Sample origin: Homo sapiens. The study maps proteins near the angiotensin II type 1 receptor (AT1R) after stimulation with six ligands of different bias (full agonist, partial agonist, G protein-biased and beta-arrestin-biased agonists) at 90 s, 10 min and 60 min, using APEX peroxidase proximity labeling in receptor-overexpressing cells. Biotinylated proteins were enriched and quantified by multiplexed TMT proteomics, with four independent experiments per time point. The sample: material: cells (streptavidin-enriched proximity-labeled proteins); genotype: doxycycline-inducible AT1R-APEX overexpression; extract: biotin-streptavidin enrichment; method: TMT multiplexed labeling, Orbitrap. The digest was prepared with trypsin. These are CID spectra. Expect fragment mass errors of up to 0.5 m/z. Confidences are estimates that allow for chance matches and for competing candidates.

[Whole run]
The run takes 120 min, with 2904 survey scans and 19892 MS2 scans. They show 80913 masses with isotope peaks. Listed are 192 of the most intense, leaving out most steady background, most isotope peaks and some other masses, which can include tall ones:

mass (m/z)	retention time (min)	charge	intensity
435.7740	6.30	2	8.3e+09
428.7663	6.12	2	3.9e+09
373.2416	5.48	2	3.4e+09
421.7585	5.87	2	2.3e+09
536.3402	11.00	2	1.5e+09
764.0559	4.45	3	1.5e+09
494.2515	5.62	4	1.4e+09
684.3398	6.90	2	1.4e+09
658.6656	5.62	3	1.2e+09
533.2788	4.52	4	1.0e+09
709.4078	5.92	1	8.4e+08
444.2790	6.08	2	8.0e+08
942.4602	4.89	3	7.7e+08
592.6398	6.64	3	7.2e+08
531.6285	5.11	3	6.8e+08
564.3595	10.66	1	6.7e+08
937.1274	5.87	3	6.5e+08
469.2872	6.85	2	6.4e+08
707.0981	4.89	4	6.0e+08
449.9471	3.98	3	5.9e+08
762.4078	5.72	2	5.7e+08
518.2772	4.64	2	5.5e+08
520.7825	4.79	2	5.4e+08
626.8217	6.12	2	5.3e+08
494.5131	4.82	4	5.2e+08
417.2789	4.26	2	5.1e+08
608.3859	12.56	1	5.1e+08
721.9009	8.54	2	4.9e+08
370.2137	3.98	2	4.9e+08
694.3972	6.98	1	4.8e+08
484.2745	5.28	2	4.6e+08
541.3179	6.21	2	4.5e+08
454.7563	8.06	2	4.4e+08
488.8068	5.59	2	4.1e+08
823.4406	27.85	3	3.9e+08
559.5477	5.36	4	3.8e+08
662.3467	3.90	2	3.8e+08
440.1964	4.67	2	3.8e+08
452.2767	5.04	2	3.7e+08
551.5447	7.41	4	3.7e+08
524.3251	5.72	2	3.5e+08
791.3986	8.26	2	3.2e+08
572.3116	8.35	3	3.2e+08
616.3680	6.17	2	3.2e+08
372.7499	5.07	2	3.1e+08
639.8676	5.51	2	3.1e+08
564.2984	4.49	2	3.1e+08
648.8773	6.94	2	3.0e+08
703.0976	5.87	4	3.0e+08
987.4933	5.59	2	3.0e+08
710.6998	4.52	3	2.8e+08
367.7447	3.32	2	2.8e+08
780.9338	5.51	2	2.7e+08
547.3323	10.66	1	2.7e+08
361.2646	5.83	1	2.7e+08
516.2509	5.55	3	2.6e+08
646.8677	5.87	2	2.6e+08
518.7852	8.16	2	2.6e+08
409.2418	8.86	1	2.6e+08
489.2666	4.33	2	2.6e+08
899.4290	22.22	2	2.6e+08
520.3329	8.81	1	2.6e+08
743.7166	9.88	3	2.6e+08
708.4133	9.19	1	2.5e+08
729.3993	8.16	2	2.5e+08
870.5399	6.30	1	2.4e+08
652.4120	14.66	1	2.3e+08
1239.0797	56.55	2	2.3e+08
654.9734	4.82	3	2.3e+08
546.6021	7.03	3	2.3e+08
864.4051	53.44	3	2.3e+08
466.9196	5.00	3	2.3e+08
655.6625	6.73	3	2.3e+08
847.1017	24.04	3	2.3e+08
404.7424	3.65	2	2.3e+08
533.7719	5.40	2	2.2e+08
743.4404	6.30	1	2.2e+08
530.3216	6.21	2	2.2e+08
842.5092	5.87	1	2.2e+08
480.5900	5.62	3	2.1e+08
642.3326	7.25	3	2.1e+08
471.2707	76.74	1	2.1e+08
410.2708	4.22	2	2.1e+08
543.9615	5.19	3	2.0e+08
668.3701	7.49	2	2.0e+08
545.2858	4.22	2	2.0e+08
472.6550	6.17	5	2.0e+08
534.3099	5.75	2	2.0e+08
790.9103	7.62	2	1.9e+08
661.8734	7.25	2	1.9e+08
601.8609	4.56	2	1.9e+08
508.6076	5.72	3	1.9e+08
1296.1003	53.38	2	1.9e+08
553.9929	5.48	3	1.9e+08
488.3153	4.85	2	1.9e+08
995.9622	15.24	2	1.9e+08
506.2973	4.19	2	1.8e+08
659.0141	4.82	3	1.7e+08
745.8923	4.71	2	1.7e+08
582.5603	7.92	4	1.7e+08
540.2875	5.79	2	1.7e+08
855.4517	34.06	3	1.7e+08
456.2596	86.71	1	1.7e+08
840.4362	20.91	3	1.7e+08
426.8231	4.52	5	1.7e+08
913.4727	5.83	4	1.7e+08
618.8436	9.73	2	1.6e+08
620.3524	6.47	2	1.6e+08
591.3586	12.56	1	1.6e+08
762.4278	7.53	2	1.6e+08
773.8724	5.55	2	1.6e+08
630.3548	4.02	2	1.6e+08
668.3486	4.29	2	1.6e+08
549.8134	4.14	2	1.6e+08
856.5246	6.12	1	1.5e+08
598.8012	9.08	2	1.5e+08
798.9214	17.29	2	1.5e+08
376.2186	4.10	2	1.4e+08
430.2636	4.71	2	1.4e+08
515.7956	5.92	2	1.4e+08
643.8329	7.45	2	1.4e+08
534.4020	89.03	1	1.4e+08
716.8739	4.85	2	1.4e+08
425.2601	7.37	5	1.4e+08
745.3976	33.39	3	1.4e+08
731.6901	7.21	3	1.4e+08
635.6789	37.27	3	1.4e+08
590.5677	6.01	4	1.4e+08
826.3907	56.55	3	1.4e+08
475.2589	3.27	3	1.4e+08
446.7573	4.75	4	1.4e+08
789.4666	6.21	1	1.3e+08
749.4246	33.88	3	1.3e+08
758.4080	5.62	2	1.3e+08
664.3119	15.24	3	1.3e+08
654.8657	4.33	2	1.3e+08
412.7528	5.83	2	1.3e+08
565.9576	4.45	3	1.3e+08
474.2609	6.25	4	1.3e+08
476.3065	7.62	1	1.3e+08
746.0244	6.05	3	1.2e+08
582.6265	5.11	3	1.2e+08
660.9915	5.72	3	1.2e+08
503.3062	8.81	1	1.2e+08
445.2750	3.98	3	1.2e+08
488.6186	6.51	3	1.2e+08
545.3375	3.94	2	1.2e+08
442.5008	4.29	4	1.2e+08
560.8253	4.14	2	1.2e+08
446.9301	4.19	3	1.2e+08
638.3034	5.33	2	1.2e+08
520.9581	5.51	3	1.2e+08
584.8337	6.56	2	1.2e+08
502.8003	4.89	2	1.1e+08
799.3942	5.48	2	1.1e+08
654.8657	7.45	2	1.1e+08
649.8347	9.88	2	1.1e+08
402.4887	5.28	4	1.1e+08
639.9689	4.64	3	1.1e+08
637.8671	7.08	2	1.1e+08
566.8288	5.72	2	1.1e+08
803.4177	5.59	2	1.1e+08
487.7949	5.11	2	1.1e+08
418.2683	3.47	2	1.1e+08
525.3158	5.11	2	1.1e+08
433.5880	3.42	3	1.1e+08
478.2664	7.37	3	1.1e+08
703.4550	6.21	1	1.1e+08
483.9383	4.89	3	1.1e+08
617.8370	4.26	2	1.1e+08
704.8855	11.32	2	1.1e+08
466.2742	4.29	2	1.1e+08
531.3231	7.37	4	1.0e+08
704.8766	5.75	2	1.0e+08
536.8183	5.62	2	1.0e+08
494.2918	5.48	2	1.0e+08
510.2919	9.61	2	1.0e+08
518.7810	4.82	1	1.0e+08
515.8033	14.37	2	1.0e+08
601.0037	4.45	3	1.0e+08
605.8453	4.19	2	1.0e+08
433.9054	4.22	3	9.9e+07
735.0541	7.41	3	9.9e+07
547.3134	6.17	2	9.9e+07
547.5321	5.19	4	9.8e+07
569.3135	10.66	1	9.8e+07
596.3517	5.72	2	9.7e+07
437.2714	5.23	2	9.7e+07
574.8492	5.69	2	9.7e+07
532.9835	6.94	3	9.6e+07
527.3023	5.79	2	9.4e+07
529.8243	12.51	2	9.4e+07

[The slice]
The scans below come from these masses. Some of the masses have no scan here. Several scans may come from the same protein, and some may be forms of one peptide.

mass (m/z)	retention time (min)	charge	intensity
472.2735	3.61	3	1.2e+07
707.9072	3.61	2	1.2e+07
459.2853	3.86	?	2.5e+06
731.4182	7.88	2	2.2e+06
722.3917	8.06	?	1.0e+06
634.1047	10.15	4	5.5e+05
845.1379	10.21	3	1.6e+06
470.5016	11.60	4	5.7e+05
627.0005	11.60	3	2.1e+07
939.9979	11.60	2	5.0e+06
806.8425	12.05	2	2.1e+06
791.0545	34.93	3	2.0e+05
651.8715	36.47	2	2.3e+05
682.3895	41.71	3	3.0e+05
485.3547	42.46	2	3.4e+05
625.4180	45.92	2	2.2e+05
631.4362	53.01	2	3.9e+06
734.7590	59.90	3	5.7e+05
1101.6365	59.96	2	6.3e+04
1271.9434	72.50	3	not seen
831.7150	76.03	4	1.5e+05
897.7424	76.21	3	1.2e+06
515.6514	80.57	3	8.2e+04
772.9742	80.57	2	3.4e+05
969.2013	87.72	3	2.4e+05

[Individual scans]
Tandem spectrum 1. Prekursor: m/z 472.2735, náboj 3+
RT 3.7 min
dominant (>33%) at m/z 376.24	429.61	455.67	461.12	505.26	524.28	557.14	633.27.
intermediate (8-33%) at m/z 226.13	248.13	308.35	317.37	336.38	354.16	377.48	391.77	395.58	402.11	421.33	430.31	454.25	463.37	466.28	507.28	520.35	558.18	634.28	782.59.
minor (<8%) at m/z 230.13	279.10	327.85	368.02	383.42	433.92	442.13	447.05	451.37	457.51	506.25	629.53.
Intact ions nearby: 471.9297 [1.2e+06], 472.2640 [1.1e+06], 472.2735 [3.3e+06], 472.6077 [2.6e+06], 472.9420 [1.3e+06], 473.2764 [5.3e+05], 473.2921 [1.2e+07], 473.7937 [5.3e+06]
Proposed peptide: (tmt)-AQQPQQEK(tmt)
Confidence in the match: 99%
Fragment annotation:
376.24,y1
505.26,y2
633.27,y3
317.37,y3++
429.61,y5++
557.14,b3
327.85,b4++
782.59,b5
391.77,b5++
455.67,b6++
520.35,b7++
466.28,parent-H2O+++
506.25,y2 M+1
558.18,b3 M+1
634.28,y3 M+1

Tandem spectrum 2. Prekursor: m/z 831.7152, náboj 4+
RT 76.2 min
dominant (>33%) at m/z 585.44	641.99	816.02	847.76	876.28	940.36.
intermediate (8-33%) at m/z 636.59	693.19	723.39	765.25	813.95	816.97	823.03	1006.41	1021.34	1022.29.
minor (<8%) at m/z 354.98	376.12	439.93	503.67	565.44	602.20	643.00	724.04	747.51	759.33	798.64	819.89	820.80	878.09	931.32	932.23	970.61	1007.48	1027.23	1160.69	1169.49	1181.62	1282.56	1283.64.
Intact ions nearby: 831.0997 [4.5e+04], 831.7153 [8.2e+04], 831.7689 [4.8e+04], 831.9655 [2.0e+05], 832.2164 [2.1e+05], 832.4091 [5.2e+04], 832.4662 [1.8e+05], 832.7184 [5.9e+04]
Proposed peptide: (tmt)-FPQYLQYLYQGPIVLNPWDQVK(tmt)R
Confidence in the match: 99%
Fragment annotation:
759.33,y4
636.59,y8++
693.19,y9++
847.76,y12++
565.44,y12+++
876.28,y13++
940.36,y14++
1021.34,y15++
602.20,b3
765.25,b4
1006.41,b6
1169.49,b7
585.44,b7++
1282.56,b8
641.99,b8++
723.39,b9++
816.02,b11++
970.61,b14++
1027.23,b15++
1007.48,b6 M+1
1283.64,b8 M+1

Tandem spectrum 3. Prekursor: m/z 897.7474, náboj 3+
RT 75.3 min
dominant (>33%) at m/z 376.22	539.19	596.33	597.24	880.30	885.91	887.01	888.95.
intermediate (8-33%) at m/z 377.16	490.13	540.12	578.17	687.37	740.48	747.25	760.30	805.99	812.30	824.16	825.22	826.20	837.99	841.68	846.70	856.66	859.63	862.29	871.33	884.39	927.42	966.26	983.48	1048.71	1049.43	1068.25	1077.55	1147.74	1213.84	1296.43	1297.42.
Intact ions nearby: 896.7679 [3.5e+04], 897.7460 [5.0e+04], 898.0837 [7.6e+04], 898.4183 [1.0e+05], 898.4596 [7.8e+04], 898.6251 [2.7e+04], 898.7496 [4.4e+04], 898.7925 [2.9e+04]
Proposed peptide: (ac)-MEC(cam)DLM(ox)ETDILESLEDLGYK(tmt)
Confidence in the match: 70%
Alternatives: (ac)-M(ox)EC(cam)DLMETDILESLEDLGYK(tmt) (15%)
Localization is not certain.
Fragment annotation (best match):
376.22,y1
539.19,y2
596.33,y3
812.30,y12++
927.42,y14++
578.17,b4
1068.25,b8
1296.43,b10
377.16,y1 M+1
540.12,y2 M+1
597.24,y3 M+1

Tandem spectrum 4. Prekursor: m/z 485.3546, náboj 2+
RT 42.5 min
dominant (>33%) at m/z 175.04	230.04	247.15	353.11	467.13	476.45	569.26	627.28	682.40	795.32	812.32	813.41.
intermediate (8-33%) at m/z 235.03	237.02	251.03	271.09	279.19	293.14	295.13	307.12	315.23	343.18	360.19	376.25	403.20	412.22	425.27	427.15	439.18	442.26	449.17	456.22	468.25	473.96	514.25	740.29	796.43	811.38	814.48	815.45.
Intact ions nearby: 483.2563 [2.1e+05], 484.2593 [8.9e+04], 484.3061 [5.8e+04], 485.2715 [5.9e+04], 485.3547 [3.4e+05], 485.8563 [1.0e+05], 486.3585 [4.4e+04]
Proposed peptide: unidentified

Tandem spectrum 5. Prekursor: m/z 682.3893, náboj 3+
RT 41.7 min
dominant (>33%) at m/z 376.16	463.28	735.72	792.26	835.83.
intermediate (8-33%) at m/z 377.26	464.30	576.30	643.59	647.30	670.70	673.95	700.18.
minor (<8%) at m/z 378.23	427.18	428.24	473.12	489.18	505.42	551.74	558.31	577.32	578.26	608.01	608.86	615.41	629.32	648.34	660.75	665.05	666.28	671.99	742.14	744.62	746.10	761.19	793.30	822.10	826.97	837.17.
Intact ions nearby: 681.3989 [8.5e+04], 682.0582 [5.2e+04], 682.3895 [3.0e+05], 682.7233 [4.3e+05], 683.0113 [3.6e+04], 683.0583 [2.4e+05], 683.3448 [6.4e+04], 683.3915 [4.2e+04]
Proposed peptide: (tmt)-QEQEDLELAIALSK(tmt)
Confidence in the match: 99%
Fragment annotation:
376.16,y1
463.28,y2
576.30,y3
647.30,y4
643.59,b9++
700.18,b10++
735.72,b11++
792.26,b12++
835.83,b13++
558.31,y3-H2O
629.32,y4-H2O
377.26,y1 M+1
464.30,y2 M+1
577.32,y3 M+1
648.34,y4 M+1

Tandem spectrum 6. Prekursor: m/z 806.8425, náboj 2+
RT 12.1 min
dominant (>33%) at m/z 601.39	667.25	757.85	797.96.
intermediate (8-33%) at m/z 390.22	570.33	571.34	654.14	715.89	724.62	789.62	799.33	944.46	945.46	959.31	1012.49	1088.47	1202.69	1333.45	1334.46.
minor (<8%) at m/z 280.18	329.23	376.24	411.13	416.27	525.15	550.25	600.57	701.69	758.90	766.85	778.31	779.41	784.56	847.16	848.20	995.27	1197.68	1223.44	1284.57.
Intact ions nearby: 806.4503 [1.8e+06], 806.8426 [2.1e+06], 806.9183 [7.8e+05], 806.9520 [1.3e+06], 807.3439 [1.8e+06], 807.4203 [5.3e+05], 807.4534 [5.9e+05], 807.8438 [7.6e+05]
Proposed peptide: (tmt)-C(cam)PNPTC(cam)ENMNF
Confidence in the match: 99%
Fragment annotation:
280.18,y2
411.13,y3
525.15,y4
654.14,y5
1012.49,y8
1223.44,y10
390.22,b1
601.39,b3
799.33,b5
959.31,b6
1088.47,b7
1202.69,b8
1333.45,b9
995.27,y8-NH3
797.96,parent-H2O++
1334.46,b9 M+1

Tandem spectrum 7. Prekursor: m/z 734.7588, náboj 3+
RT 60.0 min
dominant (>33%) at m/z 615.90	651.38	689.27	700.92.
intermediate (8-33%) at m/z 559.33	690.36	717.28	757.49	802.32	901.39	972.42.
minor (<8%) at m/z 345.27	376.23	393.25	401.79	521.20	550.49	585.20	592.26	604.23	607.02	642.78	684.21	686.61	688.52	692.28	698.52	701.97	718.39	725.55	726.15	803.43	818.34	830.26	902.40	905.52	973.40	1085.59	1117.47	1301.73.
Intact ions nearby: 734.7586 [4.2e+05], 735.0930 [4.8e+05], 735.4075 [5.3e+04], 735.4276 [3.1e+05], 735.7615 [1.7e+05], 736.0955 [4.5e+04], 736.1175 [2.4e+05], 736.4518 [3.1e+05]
Proposed peptide: (tmt)-NLFLTGNQLAVLPAGAFAR
Confidence in the match: 99%
Fragment annotation:
393.25,y3
521.20,y5
592.26,y6
689.27,y7
345.27,y7++
802.32,y8
401.79,y8++
901.39,y9
972.42,y10
1085.59,y11
604.23,b3
717.28,b4
818.34,b5
1117.47,b8
559.33,b8++
615.90,b9++
1301.73,b10
651.38,b10++
700.92,b11++
757.49,b12++
905.52,b16++
690.36,y7 M+1
718.39,b4 M+1
803.43,y8 M+1
902.40,y9 M+1
973.40,y10 M+1

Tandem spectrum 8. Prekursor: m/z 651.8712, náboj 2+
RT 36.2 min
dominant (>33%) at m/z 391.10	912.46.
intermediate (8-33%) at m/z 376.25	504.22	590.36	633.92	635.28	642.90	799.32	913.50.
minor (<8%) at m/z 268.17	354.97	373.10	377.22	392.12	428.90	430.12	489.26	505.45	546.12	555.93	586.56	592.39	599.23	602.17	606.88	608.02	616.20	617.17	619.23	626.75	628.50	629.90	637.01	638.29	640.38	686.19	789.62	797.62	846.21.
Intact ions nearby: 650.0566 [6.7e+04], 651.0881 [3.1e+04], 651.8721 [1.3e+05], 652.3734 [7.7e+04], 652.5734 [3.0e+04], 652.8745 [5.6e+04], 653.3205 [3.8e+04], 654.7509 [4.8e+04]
Proposed peptide: (tmt)-DVELLLPTSS
Confidence in the match: 90%
Fragment annotation:
391.10,y4
504.22,y5
617.17,y6
686.19,b4
799.32,b5
912.46,b6
373.10,y4-H2O
599.23,y6-H2O
642.90,parent-H2O++
392.12,y4 M+1
913.50,b6 M+1

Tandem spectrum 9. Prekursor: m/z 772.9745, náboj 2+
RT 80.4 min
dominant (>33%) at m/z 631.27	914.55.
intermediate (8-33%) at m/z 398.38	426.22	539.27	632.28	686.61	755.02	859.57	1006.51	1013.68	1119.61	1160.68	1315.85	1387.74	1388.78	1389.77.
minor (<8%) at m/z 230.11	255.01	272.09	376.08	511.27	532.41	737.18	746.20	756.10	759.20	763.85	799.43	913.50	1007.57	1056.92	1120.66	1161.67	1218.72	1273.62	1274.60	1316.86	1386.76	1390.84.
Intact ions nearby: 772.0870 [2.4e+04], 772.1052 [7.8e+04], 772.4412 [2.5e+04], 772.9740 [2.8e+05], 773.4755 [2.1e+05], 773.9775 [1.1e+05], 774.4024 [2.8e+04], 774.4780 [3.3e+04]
Proposed peptide: (tmt)-PVIFLDVFLPR
Confidence in the match: 99%
Fragment annotation:
272.09,y2
532.41,y4
631.27,y5
859.57,y7
1006.51,y8
1119.61,y9
1218.72,y10
426.22,b2
539.27,b3
799.43,b5
914.55,b6
1013.68,b7
1160.68,b8
1273.62,b9
255.01,y2-NH3
398.38,a2
511.27,a3
763.85,parent-H2O++
632.28,y5 M+1
1007.57,y8 M+1
1120.66,y9 M+1
1161.67,b8 M+1
1274.60,b9 M+1

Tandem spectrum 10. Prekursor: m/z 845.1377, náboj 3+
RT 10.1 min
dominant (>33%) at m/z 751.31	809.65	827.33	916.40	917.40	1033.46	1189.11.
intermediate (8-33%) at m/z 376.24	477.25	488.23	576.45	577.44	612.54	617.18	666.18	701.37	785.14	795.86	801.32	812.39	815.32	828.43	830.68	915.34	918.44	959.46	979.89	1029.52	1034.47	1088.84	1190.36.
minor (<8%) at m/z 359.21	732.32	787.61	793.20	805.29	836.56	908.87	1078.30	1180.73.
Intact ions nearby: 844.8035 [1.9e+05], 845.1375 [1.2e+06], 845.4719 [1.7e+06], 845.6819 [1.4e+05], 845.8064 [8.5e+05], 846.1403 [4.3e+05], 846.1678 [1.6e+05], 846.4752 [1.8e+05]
Proposed peptide: (tmt)-EEETSIDVAGK(tmt)PNEVTK(tmt)
Confidence in the match: 99%
Fragment annotation:
376.24,y1
477.25,y2
576.45,y3
916.40,y6
666.18,y8++
701.37,y9++
751.31,y10++
908.87,y13++
959.46,y14++
359.21,b1
488.23,b2
617.18,b3
805.29,b5
1033.46,b7
809.65,b11++
915.34,b13++
979.89,b14++
1029.52,b15++
577.44,y3 M+1
917.40,y6 M+1
1034.47,b7 M+1

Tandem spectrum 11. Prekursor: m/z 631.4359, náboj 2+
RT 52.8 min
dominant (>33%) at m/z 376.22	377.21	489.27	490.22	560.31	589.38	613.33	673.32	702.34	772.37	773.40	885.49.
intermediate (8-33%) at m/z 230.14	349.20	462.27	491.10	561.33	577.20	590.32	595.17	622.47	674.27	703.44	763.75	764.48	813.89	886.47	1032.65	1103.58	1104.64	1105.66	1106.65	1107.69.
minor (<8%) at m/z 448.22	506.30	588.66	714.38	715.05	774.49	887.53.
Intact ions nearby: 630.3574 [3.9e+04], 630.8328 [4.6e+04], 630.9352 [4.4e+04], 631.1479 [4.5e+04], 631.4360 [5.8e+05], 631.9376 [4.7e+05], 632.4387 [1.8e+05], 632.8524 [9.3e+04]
Proposed peptide: (tmt)-FLVIALK(tmt)
Confidence in the match: 99%
Fragment annotation:
376.22,y1
489.27,y2
560.31,y3
673.32,y4
772.37,y5
885.49,y6
377.21,b1
490.22,b2
589.38,b3
702.34,b4
349.20,a1
462.27,a2
622.47,parent-H2O++
491.10,b2 M+1
590.32,b3 M+1
674.27,y4 M+1
703.44,b4 M+1

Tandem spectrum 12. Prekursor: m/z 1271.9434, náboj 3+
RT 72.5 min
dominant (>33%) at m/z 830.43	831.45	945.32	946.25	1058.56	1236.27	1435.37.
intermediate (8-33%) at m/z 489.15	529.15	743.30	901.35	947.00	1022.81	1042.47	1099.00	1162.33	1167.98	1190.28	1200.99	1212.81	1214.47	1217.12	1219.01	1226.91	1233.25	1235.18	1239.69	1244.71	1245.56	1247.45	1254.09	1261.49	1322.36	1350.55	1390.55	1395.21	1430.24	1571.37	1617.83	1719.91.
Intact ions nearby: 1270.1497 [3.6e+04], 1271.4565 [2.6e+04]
Proposed peptide: (tmt)-LWTLSANDMEDDSM(ox)DLIDSDELLDPEDLK(tmt) as its M+1 isotope
Confidence in the match: 65%
Alternatives: (tmt)-LWTLSANDM(ox)EDDSMDLIDSDELLDPEDLK(tmt) as its M+1 isotope (20%); (tmt)-LWTLSAN(deam)DMEDDSM(ox)DLIDSDELLDPEDLK(tmt) (5%)
Fragment annotation (best match):
489.15,y2
945.32,y6
1058.56,y7
1617.83,y12
529.15,b2
743.30,b4
901.35,b6
1261.49,b9
1390.55,b10
1099.00,b17++
830.43,y5 or b5
946.25,y6 M+1

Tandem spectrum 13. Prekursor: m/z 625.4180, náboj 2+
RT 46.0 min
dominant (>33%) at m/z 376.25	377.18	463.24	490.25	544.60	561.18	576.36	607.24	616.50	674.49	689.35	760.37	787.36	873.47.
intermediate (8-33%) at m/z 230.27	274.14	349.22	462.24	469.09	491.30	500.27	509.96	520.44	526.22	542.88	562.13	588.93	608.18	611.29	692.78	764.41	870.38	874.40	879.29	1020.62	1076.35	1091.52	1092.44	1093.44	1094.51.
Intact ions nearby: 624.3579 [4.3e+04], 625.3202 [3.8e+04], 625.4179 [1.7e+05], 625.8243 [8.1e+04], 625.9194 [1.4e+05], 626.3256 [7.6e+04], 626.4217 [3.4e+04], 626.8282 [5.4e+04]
Proposed peptide: (tmt)-FLALISK(tmt)
Confidence in the match: 99%
Fragment annotation:
376.25,y1
463.24,y2
576.36,y3
689.35,y4
760.37,y5
873.47,y6
377.18,b1
490.25,b2
561.18,b3
674.49,b4
787.36,b5
349.22,a1
462.24,a2
616.50,parent-H2O++
491.30,b2 M+1
562.13,b3 M+1

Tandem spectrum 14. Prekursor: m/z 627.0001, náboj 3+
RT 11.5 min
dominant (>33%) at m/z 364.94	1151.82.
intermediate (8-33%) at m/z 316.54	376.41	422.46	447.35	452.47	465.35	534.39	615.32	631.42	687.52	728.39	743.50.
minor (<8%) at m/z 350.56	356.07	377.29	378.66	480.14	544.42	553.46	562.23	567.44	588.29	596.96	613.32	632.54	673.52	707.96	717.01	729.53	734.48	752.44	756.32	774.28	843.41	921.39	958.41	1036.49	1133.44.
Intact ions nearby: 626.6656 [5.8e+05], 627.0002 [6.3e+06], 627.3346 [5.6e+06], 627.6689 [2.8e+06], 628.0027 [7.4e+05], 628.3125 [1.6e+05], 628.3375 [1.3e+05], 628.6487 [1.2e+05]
Proposed peptide: (tmt)-GEATVSFDDPPSAK(tmt)
Confidence in the match: 99%
Fragment annotation:
376.41,y1
447.35,y2
534.39,y3
631.42,y4
316.54,y4++
728.39,y5
364.94,y5++
843.41,y6
422.46,y6++
958.41,y7
553.46,y8++
596.96,y9++
588.29,b4
687.52,b5
774.28,b6
921.39,b7
1036.49,b8
1151.82,b9
673.52,b11++
717.01,b12++
752.44,b13++
613.32,y4-H2O
544.42,y8-H2O++
452.47,b7-H2O++
567.44,b9-H2O++
707.96,b12-H2O++
743.50,b13-H2O++
377.29,y1 M+1
632.54,y4 M+1
729.53,y5 M+1

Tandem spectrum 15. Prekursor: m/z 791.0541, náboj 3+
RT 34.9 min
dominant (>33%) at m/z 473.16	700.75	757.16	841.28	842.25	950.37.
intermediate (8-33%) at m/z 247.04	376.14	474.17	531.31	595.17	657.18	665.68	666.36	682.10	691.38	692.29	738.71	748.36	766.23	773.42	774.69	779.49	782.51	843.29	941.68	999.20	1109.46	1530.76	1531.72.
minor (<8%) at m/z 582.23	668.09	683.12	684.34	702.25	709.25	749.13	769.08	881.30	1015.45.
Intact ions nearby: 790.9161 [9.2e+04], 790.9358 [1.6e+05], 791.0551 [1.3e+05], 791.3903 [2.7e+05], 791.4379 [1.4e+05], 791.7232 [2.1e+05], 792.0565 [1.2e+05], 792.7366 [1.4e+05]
Proposed peptide: (tmt)-DC(cam)PVSNINNSSIPSALPEPM
Confidence in the match: 90%
Fragment annotation:
247.04,y2
376.14,y3
473.16,y4
657.18,y6
841.28,y8
1015.45,b7
665.68,b10++
709.25,b11++
1530.76,b12
766.23,b12++
950.37,b16++
684.34,b4-NH3
700.75,b11-H2O++
757.16,b12-H2O++
474.17,y4 M+1

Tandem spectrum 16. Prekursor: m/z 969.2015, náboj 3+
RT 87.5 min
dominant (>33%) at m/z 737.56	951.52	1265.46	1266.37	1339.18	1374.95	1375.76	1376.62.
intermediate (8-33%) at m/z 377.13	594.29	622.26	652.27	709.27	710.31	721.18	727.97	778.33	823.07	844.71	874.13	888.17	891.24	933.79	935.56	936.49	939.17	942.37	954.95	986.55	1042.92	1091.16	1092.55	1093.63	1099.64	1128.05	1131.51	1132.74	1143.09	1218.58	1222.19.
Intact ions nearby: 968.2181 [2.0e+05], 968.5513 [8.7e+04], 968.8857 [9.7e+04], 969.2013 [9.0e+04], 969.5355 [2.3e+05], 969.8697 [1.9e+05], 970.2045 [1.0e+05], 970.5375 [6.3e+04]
Proposed peptide: (tmt)-FSSAVGLVTIVEC(cam)C(cam)PVLLGPPLLGR and a sodium ion in place of a proton (+21.982 Da), position not fixed by the fragments
Confidence in the match: 40%
Alternatives: another sequence or form (60%)
Fragment annotation:
652.27,y6
709.27,y7
935.56,y9
1131.51,y11
1143.09,y21++
1265.46,y24++
377.13,b1
622.26,b4
721.18,b5
778.33,b6
891.24,b7
727.97,b12++
888.17,b14++
936.49,b15++
1042.92,b17++
1128.05,b19++

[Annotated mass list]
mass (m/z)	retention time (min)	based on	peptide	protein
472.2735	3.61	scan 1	(tmt)-AQQPQQEK(tmt)	BMP2K (or a close relative)
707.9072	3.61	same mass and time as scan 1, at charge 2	(tmt)-AQQPQQEK(tmt)	BMP2K (or a close relative)
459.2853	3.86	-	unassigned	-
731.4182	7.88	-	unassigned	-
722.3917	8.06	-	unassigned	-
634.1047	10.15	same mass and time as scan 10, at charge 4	(tmt)-EEETSIDVAGK(tmt)PNEVTK(tmt)	SLC16A1
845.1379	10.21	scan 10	(tmt)-EEETSIDVAGK(tmt)PNEVTK(tmt)	SLC16A1
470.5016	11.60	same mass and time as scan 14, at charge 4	(tmt)-GEATVSFDDPPSAK(tmt)	FUS (or a close relative)
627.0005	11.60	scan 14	(tmt)-GEATVSFDDPPSAK(tmt)	FUS (or a close relative)
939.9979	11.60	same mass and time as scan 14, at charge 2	(tmt)-GEATVSFDDPPSAK(tmt)	FUS (or a close relative)
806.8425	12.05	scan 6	(tmt)-C(cam)PNPTC(cam)ENMNF	FUS
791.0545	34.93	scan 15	(tmt)-DC(cam)PVSNINNSSIPSALPEPM	BMP2K
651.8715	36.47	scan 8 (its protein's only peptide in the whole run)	(tmt)-DVELLLPTSS	CTTNBP2NL (rests on one peptide)
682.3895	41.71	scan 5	(tmt)-QEQEDLELAIALSK(tmt)	EPS15 (or a close relative)
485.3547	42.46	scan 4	unassigned	-
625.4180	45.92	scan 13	(tmt)-FLALISK(tmt)	ARMC9
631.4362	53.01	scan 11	(tmt)-FLVIALK(tmt)	TNIK (or a close relative)
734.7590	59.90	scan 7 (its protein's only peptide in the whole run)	(tmt)-NLFLTGNQLAVLPAGAFAR	TPBG (rests on one peptide)
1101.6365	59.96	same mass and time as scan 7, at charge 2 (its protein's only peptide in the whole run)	(tmt)-NLFLTGNQLAVLPAGAFAR	TPBG (rests on one peptide)
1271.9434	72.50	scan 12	(tmt)-LWTLSANDMEDDSM(ox)DLIDSDELLDPEDLK(tmt) as its M+1 isotope (modification uncertain)	CIAPIN1
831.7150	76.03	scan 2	(tmt)-FPQYLQYLYQGPIVLNPWDQVK(tmt)R	CSN1S2 of Bos taurus, a contaminant
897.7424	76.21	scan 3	(ac)-MEC(cam)DLM(ox)ETDILESLEDLGYK(tmt) (site uncertain)	FAM98A
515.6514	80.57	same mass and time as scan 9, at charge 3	(tmt)-PVIFLDVFLPR	PRKDC
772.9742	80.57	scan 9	(tmt)-PVIFLDVFLPR	PRKDC
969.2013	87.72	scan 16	(tmt)-FSSAVGLVTIVEC(cam)C(cam)PVLLGPPLLGR and a sodium ion in place of a proton (+21.982 Da), position not fixed by the fragments (only a guess)	SLC16A1, if the peptide is right

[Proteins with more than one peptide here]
- Scans 1 and 15: 2 peptides of BMP-2-inducible protein kinase (BMP2K, Q9NSY1). These scans cover residues 322-341 and 868-875 of its 1161 residues. 1 of the peptides could also come from a close relative.
- Scans 6 and 14: 2 peptides of RNA-binding protein FUS (FUS, P35637). These scans cover residues 335-348 and 428-438 of its 526 residues. 1 of the peptides could also come from a close relative.